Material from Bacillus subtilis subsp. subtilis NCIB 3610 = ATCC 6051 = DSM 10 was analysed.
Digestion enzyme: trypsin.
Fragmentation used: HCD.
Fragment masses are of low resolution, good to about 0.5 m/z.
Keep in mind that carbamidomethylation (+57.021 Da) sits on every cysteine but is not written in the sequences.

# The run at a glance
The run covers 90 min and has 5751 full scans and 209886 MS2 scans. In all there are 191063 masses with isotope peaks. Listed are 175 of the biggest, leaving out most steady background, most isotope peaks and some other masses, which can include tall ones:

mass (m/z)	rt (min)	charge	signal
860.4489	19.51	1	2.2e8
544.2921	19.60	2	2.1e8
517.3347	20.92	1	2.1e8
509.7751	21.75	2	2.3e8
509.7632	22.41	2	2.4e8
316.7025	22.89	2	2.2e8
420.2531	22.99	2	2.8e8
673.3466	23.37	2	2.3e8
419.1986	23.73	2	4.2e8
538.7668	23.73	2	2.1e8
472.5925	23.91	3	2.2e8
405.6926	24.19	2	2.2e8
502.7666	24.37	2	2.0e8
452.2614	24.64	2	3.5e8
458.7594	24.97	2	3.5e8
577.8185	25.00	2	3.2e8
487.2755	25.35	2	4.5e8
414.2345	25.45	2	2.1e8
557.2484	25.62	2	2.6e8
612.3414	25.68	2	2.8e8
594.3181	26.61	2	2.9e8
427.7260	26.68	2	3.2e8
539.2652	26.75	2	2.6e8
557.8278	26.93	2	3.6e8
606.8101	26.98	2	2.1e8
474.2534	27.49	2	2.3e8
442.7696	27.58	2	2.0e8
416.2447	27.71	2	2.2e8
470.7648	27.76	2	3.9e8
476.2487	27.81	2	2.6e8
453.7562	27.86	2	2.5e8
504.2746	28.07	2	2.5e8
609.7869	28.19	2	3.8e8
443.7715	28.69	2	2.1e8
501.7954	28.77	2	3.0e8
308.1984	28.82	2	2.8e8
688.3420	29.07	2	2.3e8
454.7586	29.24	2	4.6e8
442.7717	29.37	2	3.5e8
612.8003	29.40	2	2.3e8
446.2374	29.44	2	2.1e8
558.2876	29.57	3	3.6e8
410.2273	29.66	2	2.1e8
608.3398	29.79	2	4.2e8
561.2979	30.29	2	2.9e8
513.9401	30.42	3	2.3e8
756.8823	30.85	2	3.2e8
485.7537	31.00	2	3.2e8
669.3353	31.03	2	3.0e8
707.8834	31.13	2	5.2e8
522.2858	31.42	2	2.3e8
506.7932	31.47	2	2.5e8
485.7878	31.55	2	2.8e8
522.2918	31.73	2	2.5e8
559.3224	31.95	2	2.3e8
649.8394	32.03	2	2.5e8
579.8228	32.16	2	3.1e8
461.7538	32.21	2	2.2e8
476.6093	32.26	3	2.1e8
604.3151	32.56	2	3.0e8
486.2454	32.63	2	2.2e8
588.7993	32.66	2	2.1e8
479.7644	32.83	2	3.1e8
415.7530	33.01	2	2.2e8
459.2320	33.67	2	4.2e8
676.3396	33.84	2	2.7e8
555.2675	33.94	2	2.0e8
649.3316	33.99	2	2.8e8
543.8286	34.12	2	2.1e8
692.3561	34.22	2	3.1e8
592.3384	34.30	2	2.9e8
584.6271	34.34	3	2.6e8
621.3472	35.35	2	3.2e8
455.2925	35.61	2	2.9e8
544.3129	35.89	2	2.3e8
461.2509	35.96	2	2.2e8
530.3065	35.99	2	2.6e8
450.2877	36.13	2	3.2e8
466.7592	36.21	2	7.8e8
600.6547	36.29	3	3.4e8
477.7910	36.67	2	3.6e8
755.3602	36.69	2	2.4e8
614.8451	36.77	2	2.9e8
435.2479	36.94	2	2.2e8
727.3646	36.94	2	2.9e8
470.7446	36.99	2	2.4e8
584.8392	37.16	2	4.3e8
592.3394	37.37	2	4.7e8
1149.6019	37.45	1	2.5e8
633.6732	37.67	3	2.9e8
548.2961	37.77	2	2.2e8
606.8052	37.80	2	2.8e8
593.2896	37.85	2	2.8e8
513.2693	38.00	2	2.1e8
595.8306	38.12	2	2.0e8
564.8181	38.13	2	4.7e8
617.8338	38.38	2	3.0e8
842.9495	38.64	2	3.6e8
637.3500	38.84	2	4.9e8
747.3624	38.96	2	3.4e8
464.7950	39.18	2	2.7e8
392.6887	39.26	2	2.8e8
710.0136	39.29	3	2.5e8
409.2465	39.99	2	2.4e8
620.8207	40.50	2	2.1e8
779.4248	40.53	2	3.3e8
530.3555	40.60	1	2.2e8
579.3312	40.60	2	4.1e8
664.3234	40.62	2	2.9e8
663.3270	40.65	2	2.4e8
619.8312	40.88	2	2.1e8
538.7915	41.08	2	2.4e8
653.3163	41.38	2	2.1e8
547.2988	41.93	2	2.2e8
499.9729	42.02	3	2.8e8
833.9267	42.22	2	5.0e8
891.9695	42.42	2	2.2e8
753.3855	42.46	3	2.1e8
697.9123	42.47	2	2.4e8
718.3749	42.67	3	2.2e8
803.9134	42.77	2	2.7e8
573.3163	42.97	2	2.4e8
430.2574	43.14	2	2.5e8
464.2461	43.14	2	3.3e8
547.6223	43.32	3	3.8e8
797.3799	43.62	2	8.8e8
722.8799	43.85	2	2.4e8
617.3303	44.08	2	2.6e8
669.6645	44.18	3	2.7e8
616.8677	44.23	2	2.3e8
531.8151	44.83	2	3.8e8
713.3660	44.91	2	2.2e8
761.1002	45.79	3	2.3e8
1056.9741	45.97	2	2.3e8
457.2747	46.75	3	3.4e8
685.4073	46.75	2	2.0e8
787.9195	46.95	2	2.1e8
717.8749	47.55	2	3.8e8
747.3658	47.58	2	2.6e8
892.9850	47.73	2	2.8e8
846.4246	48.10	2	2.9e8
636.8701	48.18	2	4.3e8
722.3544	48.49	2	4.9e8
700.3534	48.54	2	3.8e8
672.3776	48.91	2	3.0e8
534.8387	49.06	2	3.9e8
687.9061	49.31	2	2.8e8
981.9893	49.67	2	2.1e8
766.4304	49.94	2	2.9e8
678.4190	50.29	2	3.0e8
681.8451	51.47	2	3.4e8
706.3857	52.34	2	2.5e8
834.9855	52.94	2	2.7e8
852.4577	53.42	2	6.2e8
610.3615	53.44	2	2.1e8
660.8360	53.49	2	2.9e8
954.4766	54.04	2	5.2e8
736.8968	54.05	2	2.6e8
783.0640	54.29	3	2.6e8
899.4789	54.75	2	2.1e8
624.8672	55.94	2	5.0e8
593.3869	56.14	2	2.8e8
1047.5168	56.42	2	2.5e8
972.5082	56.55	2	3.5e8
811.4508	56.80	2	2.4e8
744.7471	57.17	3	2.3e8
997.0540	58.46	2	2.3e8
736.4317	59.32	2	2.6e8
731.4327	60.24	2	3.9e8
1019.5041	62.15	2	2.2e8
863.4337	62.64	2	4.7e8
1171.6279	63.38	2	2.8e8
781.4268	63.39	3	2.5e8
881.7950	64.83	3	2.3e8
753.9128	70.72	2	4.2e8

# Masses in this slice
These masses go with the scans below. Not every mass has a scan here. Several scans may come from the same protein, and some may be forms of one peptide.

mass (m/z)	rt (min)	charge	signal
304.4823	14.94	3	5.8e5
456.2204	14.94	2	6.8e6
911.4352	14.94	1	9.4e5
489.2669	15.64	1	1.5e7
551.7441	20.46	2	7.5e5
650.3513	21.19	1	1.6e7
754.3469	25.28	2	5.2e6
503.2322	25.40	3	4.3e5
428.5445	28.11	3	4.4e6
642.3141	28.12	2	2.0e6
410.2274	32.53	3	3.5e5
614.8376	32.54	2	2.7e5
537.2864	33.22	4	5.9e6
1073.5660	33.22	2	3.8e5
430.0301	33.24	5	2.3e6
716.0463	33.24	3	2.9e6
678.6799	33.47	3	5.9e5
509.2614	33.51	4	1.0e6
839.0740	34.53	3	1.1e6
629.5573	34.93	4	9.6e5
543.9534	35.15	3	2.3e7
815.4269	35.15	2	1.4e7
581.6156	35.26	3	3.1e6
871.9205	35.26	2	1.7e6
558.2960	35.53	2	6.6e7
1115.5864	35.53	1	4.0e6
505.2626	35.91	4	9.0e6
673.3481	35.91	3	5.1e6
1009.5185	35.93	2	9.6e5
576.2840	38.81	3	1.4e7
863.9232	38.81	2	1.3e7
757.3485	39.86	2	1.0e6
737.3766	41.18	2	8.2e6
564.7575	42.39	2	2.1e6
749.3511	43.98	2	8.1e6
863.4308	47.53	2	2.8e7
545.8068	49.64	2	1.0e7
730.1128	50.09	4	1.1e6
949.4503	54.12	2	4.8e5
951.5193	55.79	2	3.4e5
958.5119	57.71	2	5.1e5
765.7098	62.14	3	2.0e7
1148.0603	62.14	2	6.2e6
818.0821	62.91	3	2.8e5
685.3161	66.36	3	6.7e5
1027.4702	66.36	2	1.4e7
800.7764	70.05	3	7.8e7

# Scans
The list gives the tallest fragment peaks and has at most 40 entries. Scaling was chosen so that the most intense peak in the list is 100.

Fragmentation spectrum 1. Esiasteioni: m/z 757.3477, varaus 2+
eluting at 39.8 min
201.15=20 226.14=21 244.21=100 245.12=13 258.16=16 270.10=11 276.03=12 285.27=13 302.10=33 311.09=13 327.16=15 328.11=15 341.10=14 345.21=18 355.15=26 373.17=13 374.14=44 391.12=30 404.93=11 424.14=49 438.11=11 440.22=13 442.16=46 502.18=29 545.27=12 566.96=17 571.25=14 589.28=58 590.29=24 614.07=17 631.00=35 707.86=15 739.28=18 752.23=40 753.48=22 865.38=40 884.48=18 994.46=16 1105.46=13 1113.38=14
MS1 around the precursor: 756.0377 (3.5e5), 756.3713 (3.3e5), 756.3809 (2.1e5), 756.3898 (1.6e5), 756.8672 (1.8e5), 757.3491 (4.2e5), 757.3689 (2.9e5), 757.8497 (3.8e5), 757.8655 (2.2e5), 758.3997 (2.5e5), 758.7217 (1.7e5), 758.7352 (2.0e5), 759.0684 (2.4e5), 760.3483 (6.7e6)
Suggested sequence: EDM(ox)QELYFPTPK
How sure: high
Fragment matches:
y2	244.21
y3	345.21
y4	442.16
y5	589.28
y6	752.23
y7	865.38
y8	994.46
y2-18	226.14
y3-18	327.16
y3-17	328.11
y5-18	571.25
y9-17	1105.46
b3-18	374.14
b4-18	502.18
y7-18^2 or y4-18	424.14
y5 iso1	590.29

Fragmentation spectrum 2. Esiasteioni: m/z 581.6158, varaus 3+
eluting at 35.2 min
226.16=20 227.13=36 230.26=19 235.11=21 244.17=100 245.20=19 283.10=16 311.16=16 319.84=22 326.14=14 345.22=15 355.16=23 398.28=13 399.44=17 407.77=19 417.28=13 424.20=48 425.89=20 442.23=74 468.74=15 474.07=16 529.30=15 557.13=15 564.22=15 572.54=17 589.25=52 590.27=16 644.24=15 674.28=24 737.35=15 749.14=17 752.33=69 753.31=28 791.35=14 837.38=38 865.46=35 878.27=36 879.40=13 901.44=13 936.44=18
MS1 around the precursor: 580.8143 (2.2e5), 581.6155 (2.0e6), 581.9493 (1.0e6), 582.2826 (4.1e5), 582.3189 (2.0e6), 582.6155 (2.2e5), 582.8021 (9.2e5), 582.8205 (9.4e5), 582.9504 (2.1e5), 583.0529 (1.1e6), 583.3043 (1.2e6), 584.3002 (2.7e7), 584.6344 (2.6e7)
Compared with scan 1, this peptide measures about 229.14 Da heavier. Shared peaks include scan 1's y2, y3, y4, y5, y6 and y7.
Suggested sequence: TKEDM(ox)QELYFPTPK
How sure: high
Fragment matches:
y2	244.17
y3	345.22
y4	442.23
y5	589.25
y6	752.33
y7	865.46
b4	474.07
b5^2	311.16
b7	878.27
y2-18	226.16
y2-17	227.13
y4-18 or y7-18^2	424.20
y5 iso1	590.27
y6 iso1	753.31
b7 iso1	879.40

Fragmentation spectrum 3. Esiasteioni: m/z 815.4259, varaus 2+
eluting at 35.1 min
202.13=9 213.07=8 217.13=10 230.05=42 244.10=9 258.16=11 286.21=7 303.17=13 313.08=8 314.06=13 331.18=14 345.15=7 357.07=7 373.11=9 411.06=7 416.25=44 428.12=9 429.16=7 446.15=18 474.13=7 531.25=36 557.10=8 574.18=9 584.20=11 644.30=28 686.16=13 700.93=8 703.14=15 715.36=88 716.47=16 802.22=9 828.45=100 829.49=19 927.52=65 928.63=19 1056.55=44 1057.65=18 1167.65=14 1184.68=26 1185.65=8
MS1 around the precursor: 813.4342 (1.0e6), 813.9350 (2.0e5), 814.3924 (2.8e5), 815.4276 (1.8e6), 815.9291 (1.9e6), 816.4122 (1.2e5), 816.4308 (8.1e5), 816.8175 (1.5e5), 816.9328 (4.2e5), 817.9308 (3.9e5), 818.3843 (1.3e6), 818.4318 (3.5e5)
Suggested sequence: NDTDQEVIAIDIKR
How sure: high
Fragment matches:
y2	303.17
y3	416.25
y4	531.25
y5	644.30
y6	715.36
y7	828.45
y8	927.52
y9	1056.55
y10	1184.68
y12^2	700.93
b2	230.05
b3	331.18
b4	446.15
b5	574.18
b6	703.14
b7	802.22
y2-17	286.21
y10-17	1167.65
b2-17	213.07
b3-18	313.08
b3-17	314.06
b4-18	428.12
b5-17	557.10
b6-17	686.16
a2	202.13
y6 iso1	716.47
y7 iso1	829.49
y8 iso1	928.63
y9 iso1	1057.65
y10 iso1	1185.65

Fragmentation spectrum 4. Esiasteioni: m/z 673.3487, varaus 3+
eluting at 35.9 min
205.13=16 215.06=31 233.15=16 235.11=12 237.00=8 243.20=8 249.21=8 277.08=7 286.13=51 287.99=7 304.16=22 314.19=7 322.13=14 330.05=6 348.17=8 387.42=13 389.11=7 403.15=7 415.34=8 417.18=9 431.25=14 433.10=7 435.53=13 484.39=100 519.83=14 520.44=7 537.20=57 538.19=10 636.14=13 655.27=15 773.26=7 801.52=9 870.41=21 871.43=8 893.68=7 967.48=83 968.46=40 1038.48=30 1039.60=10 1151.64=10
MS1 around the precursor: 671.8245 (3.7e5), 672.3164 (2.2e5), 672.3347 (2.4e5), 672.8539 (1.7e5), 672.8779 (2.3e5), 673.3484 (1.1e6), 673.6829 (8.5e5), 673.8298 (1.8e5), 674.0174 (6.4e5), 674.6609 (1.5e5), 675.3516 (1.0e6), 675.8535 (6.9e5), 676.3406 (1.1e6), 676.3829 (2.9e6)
Suggested sequence: MTALESAYIAPPHVPHGAR
How sure: high
Fragment matches:
y5	537.20
y7	773.26
y7^2	387.42
y8	870.41
y9	967.48
y9^2	484.39
y10	1038.48
y10^2	519.83
y11	1151.64
y15^2	801.52
y17^2	893.68
b2	233.15
b3	304.16
b4	417.18
b2-18	215.06
a2	205.13
a4	389.11
y3-17 or b3-18	286.13
y5 iso1	538.19
y8 iso1	871.43
y9 iso1	968.46
y10 iso1	1039.60

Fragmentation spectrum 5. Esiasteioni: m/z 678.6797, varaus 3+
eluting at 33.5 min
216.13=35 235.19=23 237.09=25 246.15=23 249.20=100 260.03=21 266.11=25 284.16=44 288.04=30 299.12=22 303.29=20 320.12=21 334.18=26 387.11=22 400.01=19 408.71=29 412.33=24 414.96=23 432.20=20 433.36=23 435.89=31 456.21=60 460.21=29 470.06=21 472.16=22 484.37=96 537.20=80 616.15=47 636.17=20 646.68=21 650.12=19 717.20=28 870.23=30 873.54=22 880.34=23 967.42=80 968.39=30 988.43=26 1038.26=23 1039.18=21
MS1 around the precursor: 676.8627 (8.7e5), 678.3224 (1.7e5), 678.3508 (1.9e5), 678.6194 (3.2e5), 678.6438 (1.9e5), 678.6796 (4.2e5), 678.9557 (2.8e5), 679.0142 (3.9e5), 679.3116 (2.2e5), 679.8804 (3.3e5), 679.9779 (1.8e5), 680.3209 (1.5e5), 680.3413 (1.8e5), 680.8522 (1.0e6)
Relative to scan 4, the neutral mass is about 15.99 Da heavier. Recurring here: scan 4's y5, y7^2, y8, y9 and y9^2. Shifted by that mass: scan 4's b2 to 249.20, b3 to 320.12.
Suggested sequence: M(ox)TALESAYIAPPHVPHGAR
How sure: fairly high
Fragment matches:
y2	246.15
y3	303.29
y5	537.20
y6	636.17
y7^2	387.11
y8	870.23
y8^2	435.89
y9	967.42
y9^2	484.37
b2	249.20
b3	320.12
y9 iso1	968.39

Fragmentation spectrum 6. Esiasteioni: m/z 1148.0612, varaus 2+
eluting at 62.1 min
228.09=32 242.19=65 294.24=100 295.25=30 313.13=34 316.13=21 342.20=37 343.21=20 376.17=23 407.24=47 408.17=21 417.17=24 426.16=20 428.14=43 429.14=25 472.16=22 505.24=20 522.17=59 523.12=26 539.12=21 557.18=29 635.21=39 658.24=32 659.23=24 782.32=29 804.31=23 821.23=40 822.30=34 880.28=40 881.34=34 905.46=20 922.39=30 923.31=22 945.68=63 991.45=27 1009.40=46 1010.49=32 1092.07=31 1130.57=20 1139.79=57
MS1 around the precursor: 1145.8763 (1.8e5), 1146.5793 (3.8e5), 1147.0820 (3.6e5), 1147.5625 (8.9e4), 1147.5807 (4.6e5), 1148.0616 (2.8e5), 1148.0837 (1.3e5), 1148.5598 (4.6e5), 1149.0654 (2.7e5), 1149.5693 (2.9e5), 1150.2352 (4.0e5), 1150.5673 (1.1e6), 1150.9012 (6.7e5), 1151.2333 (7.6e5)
Suggested sequence: LKADETYTSPEDYFLDIFK
How sure: high
Fragment matches:
y2	294.24
y3	407.24
y4	522.17
y5	635.21
y6	782.32
b2	242.19
b3	313.13
b4	428.14
b5	557.18
b6	658.24
b7	821.23
b8	922.39
b9	1009.40
b5-18	539.12
b7-17	804.31
b8-17	905.46
b9-18	991.45
y4-17 or b9^2	505.24
parent-17^2	1139.79
y4 iso1	523.12
b8 iso1	923.31
b9 iso1	1010.49

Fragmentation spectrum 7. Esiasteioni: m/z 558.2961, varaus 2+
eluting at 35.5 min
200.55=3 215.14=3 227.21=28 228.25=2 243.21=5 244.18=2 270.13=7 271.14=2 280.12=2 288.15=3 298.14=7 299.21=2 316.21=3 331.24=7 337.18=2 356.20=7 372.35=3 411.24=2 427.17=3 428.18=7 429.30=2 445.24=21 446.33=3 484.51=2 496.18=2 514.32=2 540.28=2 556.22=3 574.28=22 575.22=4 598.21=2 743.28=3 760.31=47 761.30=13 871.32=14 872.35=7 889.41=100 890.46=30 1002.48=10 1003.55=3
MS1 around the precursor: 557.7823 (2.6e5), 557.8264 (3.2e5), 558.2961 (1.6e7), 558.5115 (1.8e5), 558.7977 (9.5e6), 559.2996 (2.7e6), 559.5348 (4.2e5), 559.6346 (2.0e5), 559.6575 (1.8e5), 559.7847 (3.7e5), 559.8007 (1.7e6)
Suggested sequence: LIEWENGVR
How sure: high
Fragment matches:
y3	331.24
y4	445.24
y5	574.28
y6	760.31
y7	889.41
y8	1002.48
b2	227.21
b3	356.20
y4-18	427.17
y4-17	428.18
y5-18	556.22
y6-17	743.28
y7-18	871.32
y4-17 iso1	429.30
y4 iso1	446.33
y5 iso1	575.22
y6 iso1	761.30
y7 iso1	890.46
y8 iso1	1003.55

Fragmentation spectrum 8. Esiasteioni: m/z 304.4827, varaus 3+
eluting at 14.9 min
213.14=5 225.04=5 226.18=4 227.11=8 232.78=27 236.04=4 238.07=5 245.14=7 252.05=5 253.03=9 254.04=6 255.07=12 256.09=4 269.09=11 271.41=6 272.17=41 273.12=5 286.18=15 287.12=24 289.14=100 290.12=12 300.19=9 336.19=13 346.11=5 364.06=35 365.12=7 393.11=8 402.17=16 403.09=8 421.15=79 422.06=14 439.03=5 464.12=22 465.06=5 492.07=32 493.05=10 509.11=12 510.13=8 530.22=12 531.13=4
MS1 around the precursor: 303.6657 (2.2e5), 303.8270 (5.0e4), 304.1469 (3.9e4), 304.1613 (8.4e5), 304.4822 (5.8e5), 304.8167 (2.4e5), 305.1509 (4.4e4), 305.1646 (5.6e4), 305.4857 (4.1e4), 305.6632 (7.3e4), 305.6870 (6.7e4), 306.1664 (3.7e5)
Suggested sequence: EDHGAINR
How sure: high
Fragment matches:
y2	289.14
y3	402.17
y5	530.22
b2	245.14
b4	439.03
b3-18	364.06
b3-18 iso1	365.12
y5 iso1	531.13

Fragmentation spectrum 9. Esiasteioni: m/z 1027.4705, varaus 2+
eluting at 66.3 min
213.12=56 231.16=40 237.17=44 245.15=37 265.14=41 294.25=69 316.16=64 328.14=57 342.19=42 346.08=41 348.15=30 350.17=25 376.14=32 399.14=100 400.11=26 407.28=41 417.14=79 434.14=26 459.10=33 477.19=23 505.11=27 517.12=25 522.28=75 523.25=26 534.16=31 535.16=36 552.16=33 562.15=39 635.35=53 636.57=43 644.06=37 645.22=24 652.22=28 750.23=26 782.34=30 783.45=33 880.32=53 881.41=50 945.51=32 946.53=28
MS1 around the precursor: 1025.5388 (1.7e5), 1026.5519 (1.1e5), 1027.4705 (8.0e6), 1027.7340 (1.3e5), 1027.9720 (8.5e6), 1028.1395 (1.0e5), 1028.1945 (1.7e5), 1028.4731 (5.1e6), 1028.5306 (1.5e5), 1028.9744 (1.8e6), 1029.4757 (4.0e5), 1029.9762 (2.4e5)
Relative to scan 6, the neutral mass is about 241.18 Da lighter. Recurring here: that scan's y2, y3, y4, y5 and y6. Moved by the same mass: scan 6's b5 to 316.16 (b3 here), b6 to 417.14 (b4 here).
Suggested sequence: ADETYTSPEDYFLDIFK
How sure: high
Fragment matches:
y2	294.25
y3	407.28
y4	522.28
y5	635.35
y6	782.34
y7	945.51
y10^2	644.06
b3	316.16
b4	417.14
b4-18	399.14
b7-18	750.23
b4-18 iso1	400.11
y4 iso1	523.25

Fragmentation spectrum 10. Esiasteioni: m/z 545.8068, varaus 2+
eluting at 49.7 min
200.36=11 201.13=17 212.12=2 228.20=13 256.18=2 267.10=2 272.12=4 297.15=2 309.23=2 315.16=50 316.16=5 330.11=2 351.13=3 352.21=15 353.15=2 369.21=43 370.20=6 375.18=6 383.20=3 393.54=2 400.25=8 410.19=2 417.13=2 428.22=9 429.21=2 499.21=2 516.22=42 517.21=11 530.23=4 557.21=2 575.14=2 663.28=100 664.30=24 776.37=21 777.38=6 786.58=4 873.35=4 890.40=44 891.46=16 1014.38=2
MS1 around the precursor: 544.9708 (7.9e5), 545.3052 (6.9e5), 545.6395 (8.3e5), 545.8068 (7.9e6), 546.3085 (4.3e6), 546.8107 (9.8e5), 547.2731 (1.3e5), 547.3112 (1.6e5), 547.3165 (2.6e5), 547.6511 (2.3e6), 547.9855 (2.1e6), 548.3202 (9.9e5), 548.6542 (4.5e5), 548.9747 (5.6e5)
Suggested sequence: SINIFFPPR
How sure: high
Fragment matches:
y2	272.12
y3	369.21
y4	516.22
y5	663.28
y6	776.37
y7	890.40
b2	201.13
b3	315.16
b4	428.22
y3-18	351.13
y3-17	352.21
y4-17	499.21
y7-17	873.35
b3-18	297.15
b4-18	410.19
b5-18	557.21
a4	400.25
y3-17 iso1	353.15
y3 iso1	370.20
b4 iso1	429.21
y4 iso1	517.21
y5 iso1	664.30
y6 iso1	777.38
y7 iso1	891.46

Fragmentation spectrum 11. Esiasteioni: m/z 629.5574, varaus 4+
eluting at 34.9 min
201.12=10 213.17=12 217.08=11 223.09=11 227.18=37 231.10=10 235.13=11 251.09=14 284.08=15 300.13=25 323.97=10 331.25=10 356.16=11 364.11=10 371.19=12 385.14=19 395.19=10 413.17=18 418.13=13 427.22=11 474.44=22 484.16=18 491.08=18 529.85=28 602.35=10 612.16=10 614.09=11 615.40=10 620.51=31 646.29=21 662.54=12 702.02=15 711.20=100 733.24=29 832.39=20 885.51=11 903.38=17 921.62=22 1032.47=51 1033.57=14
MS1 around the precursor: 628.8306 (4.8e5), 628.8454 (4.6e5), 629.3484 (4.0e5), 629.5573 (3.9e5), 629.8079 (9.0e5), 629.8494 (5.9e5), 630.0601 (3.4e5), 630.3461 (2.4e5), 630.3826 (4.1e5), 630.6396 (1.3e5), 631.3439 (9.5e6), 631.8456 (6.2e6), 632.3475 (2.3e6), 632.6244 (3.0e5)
Suggested sequence: GDTEVLMSYVPPHTNVEPHQHK
How sure: fairly high
Fragment matches:
y2	284.08
y5	646.29
y5^2	323.97
y10^2	614.09
y11^2	662.54
y12^2	711.20
y12^3	474.44
y15^2	885.51
b6	615.40
y3-17	395.19
b4-18	385.14
b5-18	484.16
y12-18^2 or b19^3	702.02

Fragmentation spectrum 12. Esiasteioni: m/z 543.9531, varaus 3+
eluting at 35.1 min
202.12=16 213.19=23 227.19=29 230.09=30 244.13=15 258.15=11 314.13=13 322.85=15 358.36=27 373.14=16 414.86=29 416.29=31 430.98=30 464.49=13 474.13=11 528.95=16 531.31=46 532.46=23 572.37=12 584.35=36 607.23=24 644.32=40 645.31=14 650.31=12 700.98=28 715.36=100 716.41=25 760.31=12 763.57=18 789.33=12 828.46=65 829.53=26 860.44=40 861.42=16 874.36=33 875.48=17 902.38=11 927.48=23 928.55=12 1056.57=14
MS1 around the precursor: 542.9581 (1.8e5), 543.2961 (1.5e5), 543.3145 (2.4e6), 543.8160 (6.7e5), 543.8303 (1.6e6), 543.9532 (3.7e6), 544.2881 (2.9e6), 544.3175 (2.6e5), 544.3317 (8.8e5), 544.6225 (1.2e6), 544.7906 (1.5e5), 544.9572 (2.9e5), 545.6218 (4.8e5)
The same neutral mass as scan 3, in a different charge state and at about the same time. The peaks in common include scan 3's y3, y4, y5, y6, y7, y8, y9 and y12^2.
Suggested sequence: NDTDQEVIAIDIKR
How sure: high
Fragment matches:
y3	416.29
y4	531.31
y5	644.32
y5^2	322.85
y6	715.36
y6^2	358.36
y7	828.46
y7^2	414.86
y8	927.48
y8^2	464.49
y9	1056.57
y9^2	528.95
y11^2	650.31
y12^2	700.98
b2	230.09
a2	202.12
y5 iso1	645.31
y6 iso1	716.41
y7 iso1	829.53
y8 iso1	928.55

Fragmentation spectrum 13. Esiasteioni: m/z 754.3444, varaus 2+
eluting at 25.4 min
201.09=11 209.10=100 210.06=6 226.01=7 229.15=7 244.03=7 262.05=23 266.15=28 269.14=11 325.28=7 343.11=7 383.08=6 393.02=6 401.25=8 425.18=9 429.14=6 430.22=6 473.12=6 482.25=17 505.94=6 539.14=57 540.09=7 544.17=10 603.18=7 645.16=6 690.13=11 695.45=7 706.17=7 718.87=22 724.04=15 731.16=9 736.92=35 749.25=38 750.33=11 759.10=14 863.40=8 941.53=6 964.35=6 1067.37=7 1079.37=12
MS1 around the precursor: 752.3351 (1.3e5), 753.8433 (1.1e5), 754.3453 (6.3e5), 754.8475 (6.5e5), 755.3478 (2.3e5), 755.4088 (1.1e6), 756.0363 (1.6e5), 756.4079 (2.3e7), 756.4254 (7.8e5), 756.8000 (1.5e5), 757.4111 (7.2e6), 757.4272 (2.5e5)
Suggested sequence: AHGYDTNPIGGYDK
How sure: high
Fragment matches:
y2	262.05
y3	425.18
y4	482.25
y5	539.14
y7	749.25
y8	863.40
y9	964.35
y10	1079.37
y13^2	718.87
b2	209.10
b3	266.15
b4	429.14
b5	544.17
b6	645.16
b7	759.10
y2-18	244.03
a4	401.25
a9	941.53
y5 iso1	540.09
y7 iso1	750.33

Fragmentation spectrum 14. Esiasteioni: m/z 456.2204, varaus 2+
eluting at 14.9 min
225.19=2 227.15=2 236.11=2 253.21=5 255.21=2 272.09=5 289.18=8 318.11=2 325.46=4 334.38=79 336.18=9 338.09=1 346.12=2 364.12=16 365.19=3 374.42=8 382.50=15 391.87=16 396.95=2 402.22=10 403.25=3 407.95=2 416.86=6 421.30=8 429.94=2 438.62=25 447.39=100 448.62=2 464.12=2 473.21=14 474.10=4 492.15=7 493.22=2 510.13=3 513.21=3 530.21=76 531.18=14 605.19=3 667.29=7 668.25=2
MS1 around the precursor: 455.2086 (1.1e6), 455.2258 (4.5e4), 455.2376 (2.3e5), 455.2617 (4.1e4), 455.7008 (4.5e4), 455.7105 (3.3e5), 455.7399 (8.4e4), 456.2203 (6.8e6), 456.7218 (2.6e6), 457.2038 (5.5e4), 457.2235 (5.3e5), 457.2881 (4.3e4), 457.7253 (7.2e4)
The same neutral mass as scan 8, at another charge and at about the same time. Shared peaks include scan 8's y2, y3 and y5.
Suggested sequence: EDHGAINR
How sure: high
Fragment matches:
y2	289.18
y3	402.22
y4	473.21
y5	530.21
y6	667.29
y6^2	334.38
y7^2	391.87
b5	510.13
y2-17	272.09
y5-17	513.21
b2-18	227.15
b3-18	364.12
b5-18	492.15
b6-18	605.19
parent-18^2	447.39
b3-18 iso1	365.19
y3 iso1	403.25
y4 iso1	474.10
b5-18 iso1	493.22
y5 iso1	531.18
y6 iso1	668.25

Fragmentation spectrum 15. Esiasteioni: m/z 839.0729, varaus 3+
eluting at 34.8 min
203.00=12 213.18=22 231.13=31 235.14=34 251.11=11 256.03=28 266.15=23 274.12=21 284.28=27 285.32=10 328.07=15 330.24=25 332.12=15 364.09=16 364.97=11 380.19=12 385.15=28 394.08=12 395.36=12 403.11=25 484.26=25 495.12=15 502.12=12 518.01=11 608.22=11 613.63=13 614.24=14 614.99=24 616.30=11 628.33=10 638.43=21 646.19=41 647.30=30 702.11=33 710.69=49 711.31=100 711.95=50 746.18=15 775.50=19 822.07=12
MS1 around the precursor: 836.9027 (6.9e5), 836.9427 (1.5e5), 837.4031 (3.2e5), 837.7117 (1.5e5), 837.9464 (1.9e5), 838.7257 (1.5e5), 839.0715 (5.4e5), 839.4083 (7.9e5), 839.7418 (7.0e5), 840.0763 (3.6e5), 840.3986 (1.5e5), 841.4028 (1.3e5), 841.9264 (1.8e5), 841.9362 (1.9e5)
The same neutral mass as scan 11, in a different charge state and at about the same time. Shared peaks include scan 11's y2, y5 and y12^2.
Suggested sequence: GDTEVLMSYVPPHTNVEPHQHK
How sure: high
Fragment matches:
y2	284.28
y5	646.19
y6	775.50
y12^2	711.31
b3	274.12
b4	403.11
b5	502.12
b7	746.18
y2-18	266.15
b3-18	256.03
b4-18	385.15
b5-18	484.26
b19^3 or y12-18^2	702.11

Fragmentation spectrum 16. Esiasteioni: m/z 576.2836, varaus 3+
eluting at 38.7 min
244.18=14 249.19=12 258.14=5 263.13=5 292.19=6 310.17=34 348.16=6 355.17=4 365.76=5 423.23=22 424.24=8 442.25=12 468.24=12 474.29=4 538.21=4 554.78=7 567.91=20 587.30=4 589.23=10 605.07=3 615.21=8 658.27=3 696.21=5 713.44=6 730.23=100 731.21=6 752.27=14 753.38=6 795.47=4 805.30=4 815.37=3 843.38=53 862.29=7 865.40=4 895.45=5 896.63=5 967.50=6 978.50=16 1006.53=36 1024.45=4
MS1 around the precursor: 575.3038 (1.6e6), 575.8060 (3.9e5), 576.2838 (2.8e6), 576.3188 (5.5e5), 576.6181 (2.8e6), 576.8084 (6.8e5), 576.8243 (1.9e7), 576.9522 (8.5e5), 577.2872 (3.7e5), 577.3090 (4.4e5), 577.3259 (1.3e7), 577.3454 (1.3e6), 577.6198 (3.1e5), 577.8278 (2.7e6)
Relative to scan 2, this peptide measures about 16.00 Da lighter. Shared peaks include that scan's b4, y2, y4, y5, y6 and y7. Shifted by that mass: scan 2's b7 to 862.29.
Suggested sequence: TKEDMQELYFPTPK
How sure: high
Fragment matches:
y2	244.18
y4	442.25
y5	589.23
y6	752.27
y7	865.40
b4	474.29
b5	605.07
b7	862.29
y6 iso1	753.38

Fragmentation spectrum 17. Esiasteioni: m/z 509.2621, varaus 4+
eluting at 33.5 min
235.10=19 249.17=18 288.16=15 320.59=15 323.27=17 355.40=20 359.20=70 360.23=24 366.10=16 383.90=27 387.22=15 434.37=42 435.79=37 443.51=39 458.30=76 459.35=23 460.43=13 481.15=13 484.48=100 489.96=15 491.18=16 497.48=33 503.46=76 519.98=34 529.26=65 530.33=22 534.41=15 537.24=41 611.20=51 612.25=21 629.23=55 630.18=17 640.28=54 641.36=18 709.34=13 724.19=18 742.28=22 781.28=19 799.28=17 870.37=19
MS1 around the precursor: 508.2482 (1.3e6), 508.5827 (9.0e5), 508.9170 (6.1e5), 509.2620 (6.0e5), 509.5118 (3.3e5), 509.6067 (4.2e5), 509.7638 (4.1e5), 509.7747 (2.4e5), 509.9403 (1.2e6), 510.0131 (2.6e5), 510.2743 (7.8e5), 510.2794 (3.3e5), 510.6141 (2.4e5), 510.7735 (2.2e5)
Suggested sequence: MTALESSYIAPPHVPHGAR
How sure: low
Next best: M(ox)TALESAYIAPPHVPHGAR [low]
Fragment matches, taking the likeliest candidate:
y5	537.24
y7^2	387.22
y8	870.37
y8^2	435.79
y9^2	484.48
y10^2	519.98
b10^2	534.41
b9-18^2	489.96

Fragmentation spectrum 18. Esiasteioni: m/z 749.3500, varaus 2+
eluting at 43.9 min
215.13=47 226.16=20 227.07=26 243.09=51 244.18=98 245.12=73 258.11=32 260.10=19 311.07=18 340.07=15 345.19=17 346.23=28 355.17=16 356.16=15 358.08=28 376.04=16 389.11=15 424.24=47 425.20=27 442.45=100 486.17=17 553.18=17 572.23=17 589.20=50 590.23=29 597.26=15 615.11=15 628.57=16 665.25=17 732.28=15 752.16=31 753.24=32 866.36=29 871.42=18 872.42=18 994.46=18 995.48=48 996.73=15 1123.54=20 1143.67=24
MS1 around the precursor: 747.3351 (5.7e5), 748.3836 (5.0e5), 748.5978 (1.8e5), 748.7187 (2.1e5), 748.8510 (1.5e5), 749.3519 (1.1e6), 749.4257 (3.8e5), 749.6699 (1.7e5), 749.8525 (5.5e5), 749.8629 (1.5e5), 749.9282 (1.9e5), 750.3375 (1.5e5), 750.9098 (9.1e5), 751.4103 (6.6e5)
Compared with scan 1, the neutral mass is about 16.00 Da lighter. The peaks in common include scan 1's y2, y3, y4, y5, y6 and y8.
Suggested sequence: EDMQELYFPTPK
How sure: high
Fragment matches:
y2	244.18
y3	345.19
y4	442.45
y5	589.20
y6	752.16
y8	994.46
b3	376.04
y2-18	226.16
y5-17	572.23
b3-18	358.08
b4-18	486.17
b5-18	615.11
b2-18 or y2-17	227.07
y4-18 or y7-18^2	424.24

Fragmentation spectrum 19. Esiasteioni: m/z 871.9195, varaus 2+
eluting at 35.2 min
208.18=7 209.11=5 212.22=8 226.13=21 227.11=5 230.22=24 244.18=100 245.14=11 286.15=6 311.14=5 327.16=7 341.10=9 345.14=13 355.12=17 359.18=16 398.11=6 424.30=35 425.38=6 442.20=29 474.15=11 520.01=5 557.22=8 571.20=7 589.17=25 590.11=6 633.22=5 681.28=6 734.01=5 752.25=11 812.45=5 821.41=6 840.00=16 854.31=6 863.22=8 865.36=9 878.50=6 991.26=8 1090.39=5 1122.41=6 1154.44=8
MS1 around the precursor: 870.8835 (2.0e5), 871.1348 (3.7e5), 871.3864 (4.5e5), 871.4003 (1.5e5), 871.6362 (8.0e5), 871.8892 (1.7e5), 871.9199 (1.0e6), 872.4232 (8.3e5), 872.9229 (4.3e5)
Same neutral mass as scan 2, in a different charge state and at about the same time. Shared peaks include scan 2's b4, b7, y2, y3, y4, y5, y6 and y7.
Suggested sequence: TKEDM(ox)QELYFPTPK
How sure: high
Fragment matches:
y2	244.18
y3	345.14
y4	442.20
y5	589.17
y6	752.25
y7	865.36
y9	1122.41
y13^2	821.41
b2	230.22
b3	359.18
b4	474.15
b7	878.50
b8	991.26
b9	1154.44
y2-18	226.13
y3-18	327.16
y5-18	571.20
y13-18^2	812.45
b2-18	212.22
b3-18	341.10
y7-18^2 or y4-18	424.30
y5 iso1	590.11

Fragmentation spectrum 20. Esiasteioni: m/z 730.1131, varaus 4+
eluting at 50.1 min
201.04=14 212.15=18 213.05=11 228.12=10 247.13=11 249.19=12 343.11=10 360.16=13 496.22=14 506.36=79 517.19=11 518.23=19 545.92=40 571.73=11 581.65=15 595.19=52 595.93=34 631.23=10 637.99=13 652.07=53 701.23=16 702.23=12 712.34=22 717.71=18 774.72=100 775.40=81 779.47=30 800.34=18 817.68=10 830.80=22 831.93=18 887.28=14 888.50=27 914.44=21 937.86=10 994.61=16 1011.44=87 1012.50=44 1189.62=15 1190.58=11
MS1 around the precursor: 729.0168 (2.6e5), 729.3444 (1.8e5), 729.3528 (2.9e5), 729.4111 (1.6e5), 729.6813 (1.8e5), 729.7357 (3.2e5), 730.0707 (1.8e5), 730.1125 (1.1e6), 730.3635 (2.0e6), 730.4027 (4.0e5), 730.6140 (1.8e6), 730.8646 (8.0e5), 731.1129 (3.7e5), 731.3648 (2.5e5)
Suggested sequence: ISKEEMTEILEEATTAPSSVNAQPWR
How sure: low
Fragment matches:
b2	201.04
b6^2	360.16
b17^2	937.86
y2-18	343.11
b6-17	701.23

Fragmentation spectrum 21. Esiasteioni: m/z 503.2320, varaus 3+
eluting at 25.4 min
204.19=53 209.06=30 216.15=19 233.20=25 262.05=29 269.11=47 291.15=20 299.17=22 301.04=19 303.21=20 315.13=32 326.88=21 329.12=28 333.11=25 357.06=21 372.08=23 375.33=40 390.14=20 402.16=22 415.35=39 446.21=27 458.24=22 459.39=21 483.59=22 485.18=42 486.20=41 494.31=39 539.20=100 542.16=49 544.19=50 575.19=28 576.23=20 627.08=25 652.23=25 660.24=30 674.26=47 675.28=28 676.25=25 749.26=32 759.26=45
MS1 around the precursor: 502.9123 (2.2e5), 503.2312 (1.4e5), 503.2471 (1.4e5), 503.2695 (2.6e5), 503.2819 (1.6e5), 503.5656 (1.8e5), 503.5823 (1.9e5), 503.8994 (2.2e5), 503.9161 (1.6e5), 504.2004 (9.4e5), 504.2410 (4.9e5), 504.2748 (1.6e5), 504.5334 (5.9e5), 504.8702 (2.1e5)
The same neutral mass as scan 13, at another charge and at about the same time. The peaks in common include scan 13's b2, b5, b7, y2, y5 and y7.
Suggested sequence: AHGYDTNPIGGYDK
How sure: high
Fragment matches:
y2	262.05
y5	539.20
y6	652.23
y7	749.26
y7^2	375.33
b2	209.06
b5	544.19
b7	759.26
b9^2	485.18
b11^2	542.16

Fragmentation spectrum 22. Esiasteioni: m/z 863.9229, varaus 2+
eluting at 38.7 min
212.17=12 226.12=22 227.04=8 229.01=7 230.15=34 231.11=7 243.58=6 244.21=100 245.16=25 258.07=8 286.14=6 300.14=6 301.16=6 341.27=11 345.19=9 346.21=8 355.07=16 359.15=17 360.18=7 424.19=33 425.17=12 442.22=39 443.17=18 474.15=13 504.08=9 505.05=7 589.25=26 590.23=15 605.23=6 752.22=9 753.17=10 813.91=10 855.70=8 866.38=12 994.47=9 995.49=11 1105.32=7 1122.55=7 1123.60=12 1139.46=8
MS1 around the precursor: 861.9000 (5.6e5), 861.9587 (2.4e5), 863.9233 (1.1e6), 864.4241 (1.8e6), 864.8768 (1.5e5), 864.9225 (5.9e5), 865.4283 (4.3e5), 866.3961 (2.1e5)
The same neutral mass as scan 16, at another charge and at about the same time. Shared peaks include that scan's b4, b5, y2, y4, y5 and y6.
Suggested sequence: TKEDMQELYFPTPK
How sure: high
Fragment matches:
y2	244.21
y3	345.19
y4	442.22
y5	589.25
y6	752.22
y8	994.47
y9	1122.55
b2	230.15
b3	359.15
b4	474.15
b5	605.23
y2-18	226.12
b2-18	212.17
b3-18	341.27
y4-18 or y7-18^2	424.19

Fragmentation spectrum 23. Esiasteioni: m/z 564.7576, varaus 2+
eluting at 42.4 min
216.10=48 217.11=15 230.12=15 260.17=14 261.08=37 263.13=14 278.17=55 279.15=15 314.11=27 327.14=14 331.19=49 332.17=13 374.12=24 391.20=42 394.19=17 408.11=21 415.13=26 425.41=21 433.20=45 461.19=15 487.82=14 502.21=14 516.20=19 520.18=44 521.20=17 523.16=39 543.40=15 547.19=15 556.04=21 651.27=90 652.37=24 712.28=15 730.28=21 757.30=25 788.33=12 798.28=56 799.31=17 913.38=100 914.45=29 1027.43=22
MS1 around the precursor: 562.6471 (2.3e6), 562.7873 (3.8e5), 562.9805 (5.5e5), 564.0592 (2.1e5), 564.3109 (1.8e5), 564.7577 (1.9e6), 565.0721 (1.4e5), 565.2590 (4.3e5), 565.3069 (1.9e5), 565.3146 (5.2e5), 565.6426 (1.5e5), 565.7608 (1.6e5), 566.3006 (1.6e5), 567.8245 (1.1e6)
Suggested sequence: TNDFMEIMK
How sure: high
Fragment matches:
y2	278.17
y3	391.20
y4	520.18
y5	651.27
y6	798.28
y7	913.38
y8	1027.43
b2	216.10
b3	331.19
y2-18	260.17
y3-17	374.12
y4-18	502.21
b3-17	314.11
b4-17	461.19
y4^2 or y2-17	261.08
parent-18^2	556.04
y4 iso1	521.20
y5 iso1	652.37
y6 iso1	799.31
y7 iso1	914.45

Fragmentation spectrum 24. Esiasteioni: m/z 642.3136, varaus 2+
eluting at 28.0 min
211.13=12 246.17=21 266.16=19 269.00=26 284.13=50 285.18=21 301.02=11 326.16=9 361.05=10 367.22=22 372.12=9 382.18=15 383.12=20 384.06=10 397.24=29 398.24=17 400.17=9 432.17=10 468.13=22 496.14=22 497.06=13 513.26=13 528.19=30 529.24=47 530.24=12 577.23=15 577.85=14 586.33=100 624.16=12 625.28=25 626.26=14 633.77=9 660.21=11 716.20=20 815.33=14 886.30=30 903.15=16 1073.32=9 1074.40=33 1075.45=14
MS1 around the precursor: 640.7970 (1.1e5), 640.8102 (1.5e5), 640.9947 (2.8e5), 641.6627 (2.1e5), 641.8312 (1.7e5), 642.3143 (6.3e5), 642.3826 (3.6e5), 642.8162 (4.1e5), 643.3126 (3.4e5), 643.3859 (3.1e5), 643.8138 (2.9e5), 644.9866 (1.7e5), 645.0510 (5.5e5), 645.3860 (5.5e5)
Suggested sequence: IPGNGGEMPFHK
How sure: high
Fragment matches:
y2	284.13
y4	528.19
y10	1073.32
b2	211.13
b4	382.18
b6	496.14
b7	625.28
y2-18	266.16

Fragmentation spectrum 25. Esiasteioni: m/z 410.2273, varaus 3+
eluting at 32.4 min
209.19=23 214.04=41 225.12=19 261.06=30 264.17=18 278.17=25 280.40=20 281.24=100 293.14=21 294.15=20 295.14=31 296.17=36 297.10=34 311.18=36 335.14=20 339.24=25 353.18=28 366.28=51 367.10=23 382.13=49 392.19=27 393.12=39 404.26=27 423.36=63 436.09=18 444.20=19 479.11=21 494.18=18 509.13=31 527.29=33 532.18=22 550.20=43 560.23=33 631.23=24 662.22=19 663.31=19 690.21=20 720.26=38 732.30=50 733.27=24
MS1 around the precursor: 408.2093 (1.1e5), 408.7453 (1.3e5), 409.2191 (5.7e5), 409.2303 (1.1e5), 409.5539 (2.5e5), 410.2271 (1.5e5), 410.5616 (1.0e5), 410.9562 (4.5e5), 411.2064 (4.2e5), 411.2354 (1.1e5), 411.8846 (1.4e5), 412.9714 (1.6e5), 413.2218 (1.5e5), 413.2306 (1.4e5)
Suggested sequence: QIAALTAHFEK
How sure: high
Fragment matches:
y4	560.23
y5	631.23
y6	732.30
y9^2	494.18
b7^2	335.14
b2-17	225.12
b3-18	295.14
a2	214.04
y7^2 or y3	423.36
y6 iso1	733.27

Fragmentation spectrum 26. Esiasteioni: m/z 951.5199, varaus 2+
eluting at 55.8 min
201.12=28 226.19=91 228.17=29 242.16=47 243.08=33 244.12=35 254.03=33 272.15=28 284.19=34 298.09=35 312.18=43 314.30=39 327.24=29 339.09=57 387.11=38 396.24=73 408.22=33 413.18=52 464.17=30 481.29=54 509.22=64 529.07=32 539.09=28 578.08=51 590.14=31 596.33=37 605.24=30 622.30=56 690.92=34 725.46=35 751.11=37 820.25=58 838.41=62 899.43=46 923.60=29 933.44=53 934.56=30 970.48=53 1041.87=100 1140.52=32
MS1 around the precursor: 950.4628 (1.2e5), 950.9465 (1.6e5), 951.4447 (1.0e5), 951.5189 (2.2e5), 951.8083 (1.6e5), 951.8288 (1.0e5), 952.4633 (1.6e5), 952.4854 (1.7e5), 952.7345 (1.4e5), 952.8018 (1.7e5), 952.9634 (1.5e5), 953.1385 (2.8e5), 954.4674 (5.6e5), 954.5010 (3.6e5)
Suggested sequence: GTIQFGGTVAAPIVGNIMR
How sure: fairly high
Fragment matches:
y5	590.14
y8	899.43
y9	970.48
y11	1140.52
b3	272.15
b3-18	254.03
a3	244.12

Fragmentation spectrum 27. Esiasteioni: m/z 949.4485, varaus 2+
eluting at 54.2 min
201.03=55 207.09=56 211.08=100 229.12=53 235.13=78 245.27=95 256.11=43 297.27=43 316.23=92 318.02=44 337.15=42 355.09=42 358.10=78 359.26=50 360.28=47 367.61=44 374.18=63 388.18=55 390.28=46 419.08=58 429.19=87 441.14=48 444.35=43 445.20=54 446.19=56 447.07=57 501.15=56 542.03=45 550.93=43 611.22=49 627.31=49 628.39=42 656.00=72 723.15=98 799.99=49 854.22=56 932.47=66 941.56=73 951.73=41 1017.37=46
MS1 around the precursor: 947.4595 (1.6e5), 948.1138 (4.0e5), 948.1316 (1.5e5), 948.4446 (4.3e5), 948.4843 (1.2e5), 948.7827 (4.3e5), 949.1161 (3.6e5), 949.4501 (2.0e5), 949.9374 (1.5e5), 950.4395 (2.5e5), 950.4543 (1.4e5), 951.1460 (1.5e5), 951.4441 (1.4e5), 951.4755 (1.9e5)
Suggested sequence: unassigned

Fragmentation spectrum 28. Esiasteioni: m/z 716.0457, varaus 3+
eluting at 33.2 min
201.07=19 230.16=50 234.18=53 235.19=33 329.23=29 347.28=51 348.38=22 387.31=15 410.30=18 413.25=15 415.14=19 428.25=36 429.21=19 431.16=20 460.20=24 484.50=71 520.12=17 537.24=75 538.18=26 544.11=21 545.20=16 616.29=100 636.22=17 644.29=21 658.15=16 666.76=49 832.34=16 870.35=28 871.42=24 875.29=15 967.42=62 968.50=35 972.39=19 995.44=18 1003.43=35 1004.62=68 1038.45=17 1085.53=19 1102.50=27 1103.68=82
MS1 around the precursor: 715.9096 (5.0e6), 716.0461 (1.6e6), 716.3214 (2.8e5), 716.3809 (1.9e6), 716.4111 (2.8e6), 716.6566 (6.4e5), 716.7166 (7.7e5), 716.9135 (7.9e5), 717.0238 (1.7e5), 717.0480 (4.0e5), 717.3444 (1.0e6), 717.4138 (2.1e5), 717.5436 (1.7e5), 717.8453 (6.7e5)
Compared with scan 4, the neutral mass is about 128.09 Da heavier. Recurring here: that scan's y5, y7^2, y8, y9, y9^2 and y10.
Suggested sequence: KMTALESAYIAPPHVPHGAR
How sure: fairly high
Fragment matches:
y5	537.24
y6	636.22
y7^2	387.31
y8	870.35
y9	967.42
y9^2	484.50
y10	1038.45
y10^3	347.28
b8	832.34
b9	995.44
b4-17	415.14
y10^2 or y5-17	520.12
y12^2 or b19^3	658.15
y5 iso1	538.18
y9 iso1	968.50

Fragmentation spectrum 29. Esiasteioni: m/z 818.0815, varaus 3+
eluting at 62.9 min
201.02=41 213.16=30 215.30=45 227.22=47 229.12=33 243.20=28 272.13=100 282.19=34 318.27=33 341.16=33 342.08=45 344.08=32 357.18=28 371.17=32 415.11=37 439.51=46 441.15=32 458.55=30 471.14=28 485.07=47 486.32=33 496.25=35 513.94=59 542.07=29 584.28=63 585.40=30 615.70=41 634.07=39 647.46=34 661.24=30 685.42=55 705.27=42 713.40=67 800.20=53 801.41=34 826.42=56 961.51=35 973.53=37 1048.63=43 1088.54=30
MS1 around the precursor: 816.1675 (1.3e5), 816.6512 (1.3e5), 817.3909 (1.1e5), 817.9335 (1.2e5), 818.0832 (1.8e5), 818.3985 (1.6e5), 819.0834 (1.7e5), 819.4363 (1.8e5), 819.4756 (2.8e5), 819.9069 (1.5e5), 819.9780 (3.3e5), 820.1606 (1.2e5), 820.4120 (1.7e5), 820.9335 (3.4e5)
Suggested sequence: no peptide assigned

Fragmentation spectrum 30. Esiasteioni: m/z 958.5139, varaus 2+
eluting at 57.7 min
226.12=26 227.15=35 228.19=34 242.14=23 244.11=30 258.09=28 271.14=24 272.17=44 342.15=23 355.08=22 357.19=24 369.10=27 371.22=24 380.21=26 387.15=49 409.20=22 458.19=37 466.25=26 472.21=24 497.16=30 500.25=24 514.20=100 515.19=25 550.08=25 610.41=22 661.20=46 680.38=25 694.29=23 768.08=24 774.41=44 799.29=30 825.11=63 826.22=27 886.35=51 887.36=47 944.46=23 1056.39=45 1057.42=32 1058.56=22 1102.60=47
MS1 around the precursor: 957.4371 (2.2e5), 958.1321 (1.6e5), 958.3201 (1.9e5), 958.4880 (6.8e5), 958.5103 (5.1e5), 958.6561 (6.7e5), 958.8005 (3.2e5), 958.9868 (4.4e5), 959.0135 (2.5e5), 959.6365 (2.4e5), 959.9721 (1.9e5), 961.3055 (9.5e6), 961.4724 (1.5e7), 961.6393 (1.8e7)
Suggested sequence: TGIDLQGEGTGILFPLER
How sure: high
Fragment matches:
y4	514.20
y5	661.20
y6	774.41
y8	944.46
y10	1102.60
b3	272.17
b4	387.15
b5	500.25
b4-18	369.10
b6-18	610.41
a3	244.11
a5	472.21
y4 iso1	515.19

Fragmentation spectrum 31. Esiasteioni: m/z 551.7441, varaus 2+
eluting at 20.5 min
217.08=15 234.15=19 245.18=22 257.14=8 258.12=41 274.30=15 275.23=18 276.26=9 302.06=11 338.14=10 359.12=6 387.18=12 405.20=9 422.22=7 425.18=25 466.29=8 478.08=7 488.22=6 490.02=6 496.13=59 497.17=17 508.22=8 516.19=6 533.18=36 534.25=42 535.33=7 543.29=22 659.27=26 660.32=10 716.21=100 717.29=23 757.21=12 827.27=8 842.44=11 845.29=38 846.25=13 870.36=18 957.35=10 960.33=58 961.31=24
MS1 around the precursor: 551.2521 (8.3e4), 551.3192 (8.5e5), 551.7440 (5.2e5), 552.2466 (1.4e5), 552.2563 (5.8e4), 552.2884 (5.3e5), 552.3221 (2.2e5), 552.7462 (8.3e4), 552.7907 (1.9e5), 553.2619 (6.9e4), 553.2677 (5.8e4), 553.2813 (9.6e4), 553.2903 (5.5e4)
Suggested sequence: AADEGYASYR
How sure: high
Fragment matches:
y2	338.14
y3	425.18
y4	496.13
y5	659.27
y6	716.21
y7	845.29
y8	960.33
y9^2	516.19
b3	258.12
b4	387.18
y4-18	478.08
y7-18	827.27
a4	359.12
y4 iso1	497.17
y5 iso1	660.32
y6 iso1	717.29
y7 iso1	846.25
y8 iso1	961.31

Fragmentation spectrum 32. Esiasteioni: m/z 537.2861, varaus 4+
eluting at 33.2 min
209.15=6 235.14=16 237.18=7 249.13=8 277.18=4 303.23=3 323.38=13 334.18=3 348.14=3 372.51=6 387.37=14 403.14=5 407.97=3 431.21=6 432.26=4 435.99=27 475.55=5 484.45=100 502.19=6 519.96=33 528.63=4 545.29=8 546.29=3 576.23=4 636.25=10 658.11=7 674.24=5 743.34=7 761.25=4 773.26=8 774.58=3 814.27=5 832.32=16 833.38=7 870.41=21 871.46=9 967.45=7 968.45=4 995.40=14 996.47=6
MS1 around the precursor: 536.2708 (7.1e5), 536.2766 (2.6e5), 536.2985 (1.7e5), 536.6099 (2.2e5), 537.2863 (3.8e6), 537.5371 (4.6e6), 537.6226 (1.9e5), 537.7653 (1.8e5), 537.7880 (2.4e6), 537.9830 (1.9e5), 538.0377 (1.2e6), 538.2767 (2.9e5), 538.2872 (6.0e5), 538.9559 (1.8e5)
Same neutral mass as scan 28, in a different charge state and at about the same time. Recurring here: scan 28's b8, b9, y6, y7^2, y8, y9 and y9^2.
Suggested sequence: KMTALESAYIAPPHVPHGAR
How sure: high
Fragment matches:
y3	303.23
y6	636.25
y7	773.26
y7^2	387.37
y8	870.41
y8^2	435.99
y9	967.45
y9^2	484.45
y10^2	519.96
y11^2	576.23
b5	545.29
b6	674.24
b7	761.25
b8	832.32
b9	995.40
b7-18	743.34
b8-18	814.27
b5 iso1	546.29
b8 iso1	833.38
y8 iso1	871.46
y9 iso1	968.45
b9 iso1	996.47

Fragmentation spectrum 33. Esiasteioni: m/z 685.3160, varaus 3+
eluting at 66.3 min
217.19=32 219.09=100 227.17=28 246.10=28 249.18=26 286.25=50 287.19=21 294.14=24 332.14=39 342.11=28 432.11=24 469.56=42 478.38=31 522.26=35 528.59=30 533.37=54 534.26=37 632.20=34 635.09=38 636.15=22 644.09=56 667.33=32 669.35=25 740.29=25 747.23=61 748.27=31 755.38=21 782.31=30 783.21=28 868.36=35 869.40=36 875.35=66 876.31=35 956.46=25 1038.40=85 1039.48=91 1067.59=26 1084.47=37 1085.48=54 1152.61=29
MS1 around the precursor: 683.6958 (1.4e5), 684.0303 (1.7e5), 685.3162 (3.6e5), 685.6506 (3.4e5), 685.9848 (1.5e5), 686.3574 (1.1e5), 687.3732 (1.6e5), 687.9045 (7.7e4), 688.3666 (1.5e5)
The same neutral mass as scan 9, in a different charge state and at about the same time. The peaks in common include that scan's y2, y4, y5, y6 and y10^2.
Suggested sequence: ADETYTSPEDYFLDIFK
How sure: fairly high
Fragment matches:
y2	294.14
y4	522.26
y5	635.09
y6	782.31
y10^2	644.09
a7	740.29

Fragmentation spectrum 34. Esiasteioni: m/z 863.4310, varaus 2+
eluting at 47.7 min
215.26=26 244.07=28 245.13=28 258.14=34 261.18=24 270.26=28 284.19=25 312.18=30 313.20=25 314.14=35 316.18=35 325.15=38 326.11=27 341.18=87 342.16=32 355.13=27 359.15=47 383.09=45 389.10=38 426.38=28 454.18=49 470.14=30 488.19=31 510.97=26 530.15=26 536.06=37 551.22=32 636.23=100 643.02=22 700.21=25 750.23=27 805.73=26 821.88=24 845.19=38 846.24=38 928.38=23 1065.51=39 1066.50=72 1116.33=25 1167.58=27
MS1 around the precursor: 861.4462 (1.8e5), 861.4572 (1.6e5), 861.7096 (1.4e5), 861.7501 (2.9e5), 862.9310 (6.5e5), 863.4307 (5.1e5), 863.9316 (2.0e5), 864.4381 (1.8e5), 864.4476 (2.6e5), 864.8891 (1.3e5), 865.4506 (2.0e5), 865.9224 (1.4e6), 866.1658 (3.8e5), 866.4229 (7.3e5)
Suggested sequence: ADATISTPFAVDFQNK picked at isotope +1
How sure: fairly high
Fragment matches:
y2	261.18
y3	389.10
y4	536.06
y6	750.23
y9	1065.51
b3	258.14
b4	359.15
y2-17	244.07
b4-18	341.18
b5-18	454.18

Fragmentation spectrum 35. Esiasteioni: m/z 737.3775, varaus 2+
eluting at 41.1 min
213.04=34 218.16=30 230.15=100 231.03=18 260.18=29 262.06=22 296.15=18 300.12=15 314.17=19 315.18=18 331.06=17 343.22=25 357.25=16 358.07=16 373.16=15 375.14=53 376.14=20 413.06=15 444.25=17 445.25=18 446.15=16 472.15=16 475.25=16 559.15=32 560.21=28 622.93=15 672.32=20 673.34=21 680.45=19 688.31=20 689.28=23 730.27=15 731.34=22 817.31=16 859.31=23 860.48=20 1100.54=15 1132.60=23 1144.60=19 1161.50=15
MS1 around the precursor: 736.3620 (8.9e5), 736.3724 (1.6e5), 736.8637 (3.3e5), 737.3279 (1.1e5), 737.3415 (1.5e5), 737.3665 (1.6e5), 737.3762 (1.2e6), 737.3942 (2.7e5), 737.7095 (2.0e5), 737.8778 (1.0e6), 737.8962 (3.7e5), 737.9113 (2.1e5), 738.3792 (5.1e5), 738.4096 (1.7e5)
Relative to scan 3, the neutral mass is about 156.10 Da lighter. Shared peaks include scan 3's b2 and b3. Moved by the same mass, divided by the ion's charge: that scan's y3 to 260.18 (y2 here), y4 to 375.14 (y3 here), y6 to 559.15 (y5 here), y7 to 672.32 (y6 here), y12^2 to 622.93 (y11^2 here).
Suggested sequence: NDTDQEVIAIDIK
How sure: high
Fragment matches:
y2	260.18
y3	375.14
y5	559.15
y6	672.32
y11^2	622.93
y12^2	680.45
b2	230.15
b3	331.06
y3-17	358.07
b2-17	213.04
b3-17	314.17

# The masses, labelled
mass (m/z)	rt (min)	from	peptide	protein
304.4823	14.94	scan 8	EDHGAINR	bacB
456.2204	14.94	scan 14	EDHGAINR	bacB
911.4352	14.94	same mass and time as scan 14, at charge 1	EDHGAINR	bacB
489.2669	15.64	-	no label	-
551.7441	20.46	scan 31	AADEGYASYR	ydgI
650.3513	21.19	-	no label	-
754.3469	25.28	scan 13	AHGYDTNPIGGYDK	ydgI
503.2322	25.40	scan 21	AHGYDTNPIGGYDK	ydgI
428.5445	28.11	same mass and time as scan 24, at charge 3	IPGNGGEMPFHK	bacB
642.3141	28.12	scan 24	IPGNGGEMPFHK	bacB
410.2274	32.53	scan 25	QIAALTAHFEK	ydgI
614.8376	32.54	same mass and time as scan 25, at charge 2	QIAALTAHFEK	ydgI
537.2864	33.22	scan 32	KMTALESAYIAPPHVPHGAR	bacB
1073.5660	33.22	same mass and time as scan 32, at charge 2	KMTALESAYIAPPHVPHGAR	bacB
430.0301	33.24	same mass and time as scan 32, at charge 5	KMTALESAYIAPPHVPHGAR	bacB
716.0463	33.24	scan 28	KMTALESAYIAPPHVPHGAR	bacB
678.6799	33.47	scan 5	M(ox)TALESAYIAPPHVPHGAR	bacB
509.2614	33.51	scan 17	MTALESSYIAPPHVPHGAR (only a guess)	-
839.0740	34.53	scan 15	GDTEVLMSYVPPHTNVEPHQHK	bacB
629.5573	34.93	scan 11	GDTEVLMSYVPPHTNVEPHQHK	bacB
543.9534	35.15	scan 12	NDTDQEVIAIDIKR	bacB
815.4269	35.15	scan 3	NDTDQEVIAIDIKR	bacB
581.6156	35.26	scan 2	TKEDM(ox)QELYFPTPK	bacB
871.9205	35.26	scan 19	TKEDM(ox)QELYFPTPK	bacB
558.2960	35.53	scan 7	LIEWENGVR	bacB
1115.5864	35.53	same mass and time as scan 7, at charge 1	LIEWENGVR	bacB
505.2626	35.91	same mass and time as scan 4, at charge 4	MTALESAYIAPPHVPHGAR	bacB
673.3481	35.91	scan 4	MTALESAYIAPPHVPHGAR	bacB
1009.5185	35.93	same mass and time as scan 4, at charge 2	MTALESAYIAPPHVPHGAR	bacB
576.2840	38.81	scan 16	TKEDMQELYFPTPK	bacB
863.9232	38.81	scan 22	TKEDMQELYFPTPK	bacB
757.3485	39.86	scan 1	EDM(ox)QELYFPTPK	bacB
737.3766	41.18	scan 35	NDTDQEVIAIDIK	bacB
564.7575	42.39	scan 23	TNDFMEIMK	ydgI
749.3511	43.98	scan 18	EDMQELYFPTPK	bacB
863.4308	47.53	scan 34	ADATISTPFAVDFQNK picked at isotope +1	tcyK
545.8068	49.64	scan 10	SINIFFPPR	bacB
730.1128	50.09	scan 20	ISKEEMTEILEEATTAPSSVNAQPWR (only a guess)	ydgI, if the peptide is right
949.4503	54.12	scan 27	no label	-
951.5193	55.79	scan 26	GTIQFGGTVAAPIVGNIMR	spoVD
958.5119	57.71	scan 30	TGIDLQGEGTGILFPLER	spoVD
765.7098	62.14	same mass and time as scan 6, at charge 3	LKADETYTSPEDYFLDIFK	bacB
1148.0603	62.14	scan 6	LKADETYTSPEDYFLDIFK	bacB
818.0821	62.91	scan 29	no label	-
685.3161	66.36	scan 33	ADETYTSPEDYFLDIFK	bacB
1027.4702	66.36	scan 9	ADETYTSPEDYFLDIFK	bacB
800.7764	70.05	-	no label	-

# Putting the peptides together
- Scans 1, 2, 3, 4, 5, 6, 7, 8, 9, 10, 11, 12, 14, 15, 16, 18, 19, 22, 24, 28, 32, 33 and 35: 13 peptides of H2HPP isomerase (bacB, P39639). These scans cover residues 3-25, 32-53, 75-127, 152-163, 200-207 and 214-222 of its 235 residues.
- Scans 13, 21, 23, 25 and 31: 4 peptides of Putative NAD(P)H nitroreductase YdgI (ydgI, P96707). These scans cover residues 4-12, 115-125, 152-165 and 190-199 of its 209 residues. Scan 20 may belong here too.
- Scans 26 and 30: 2 peptides of Stage V sporulation protein D (spoVD, Q03524). These scans cover residues 380-397 and 539-557 of its 646 residues.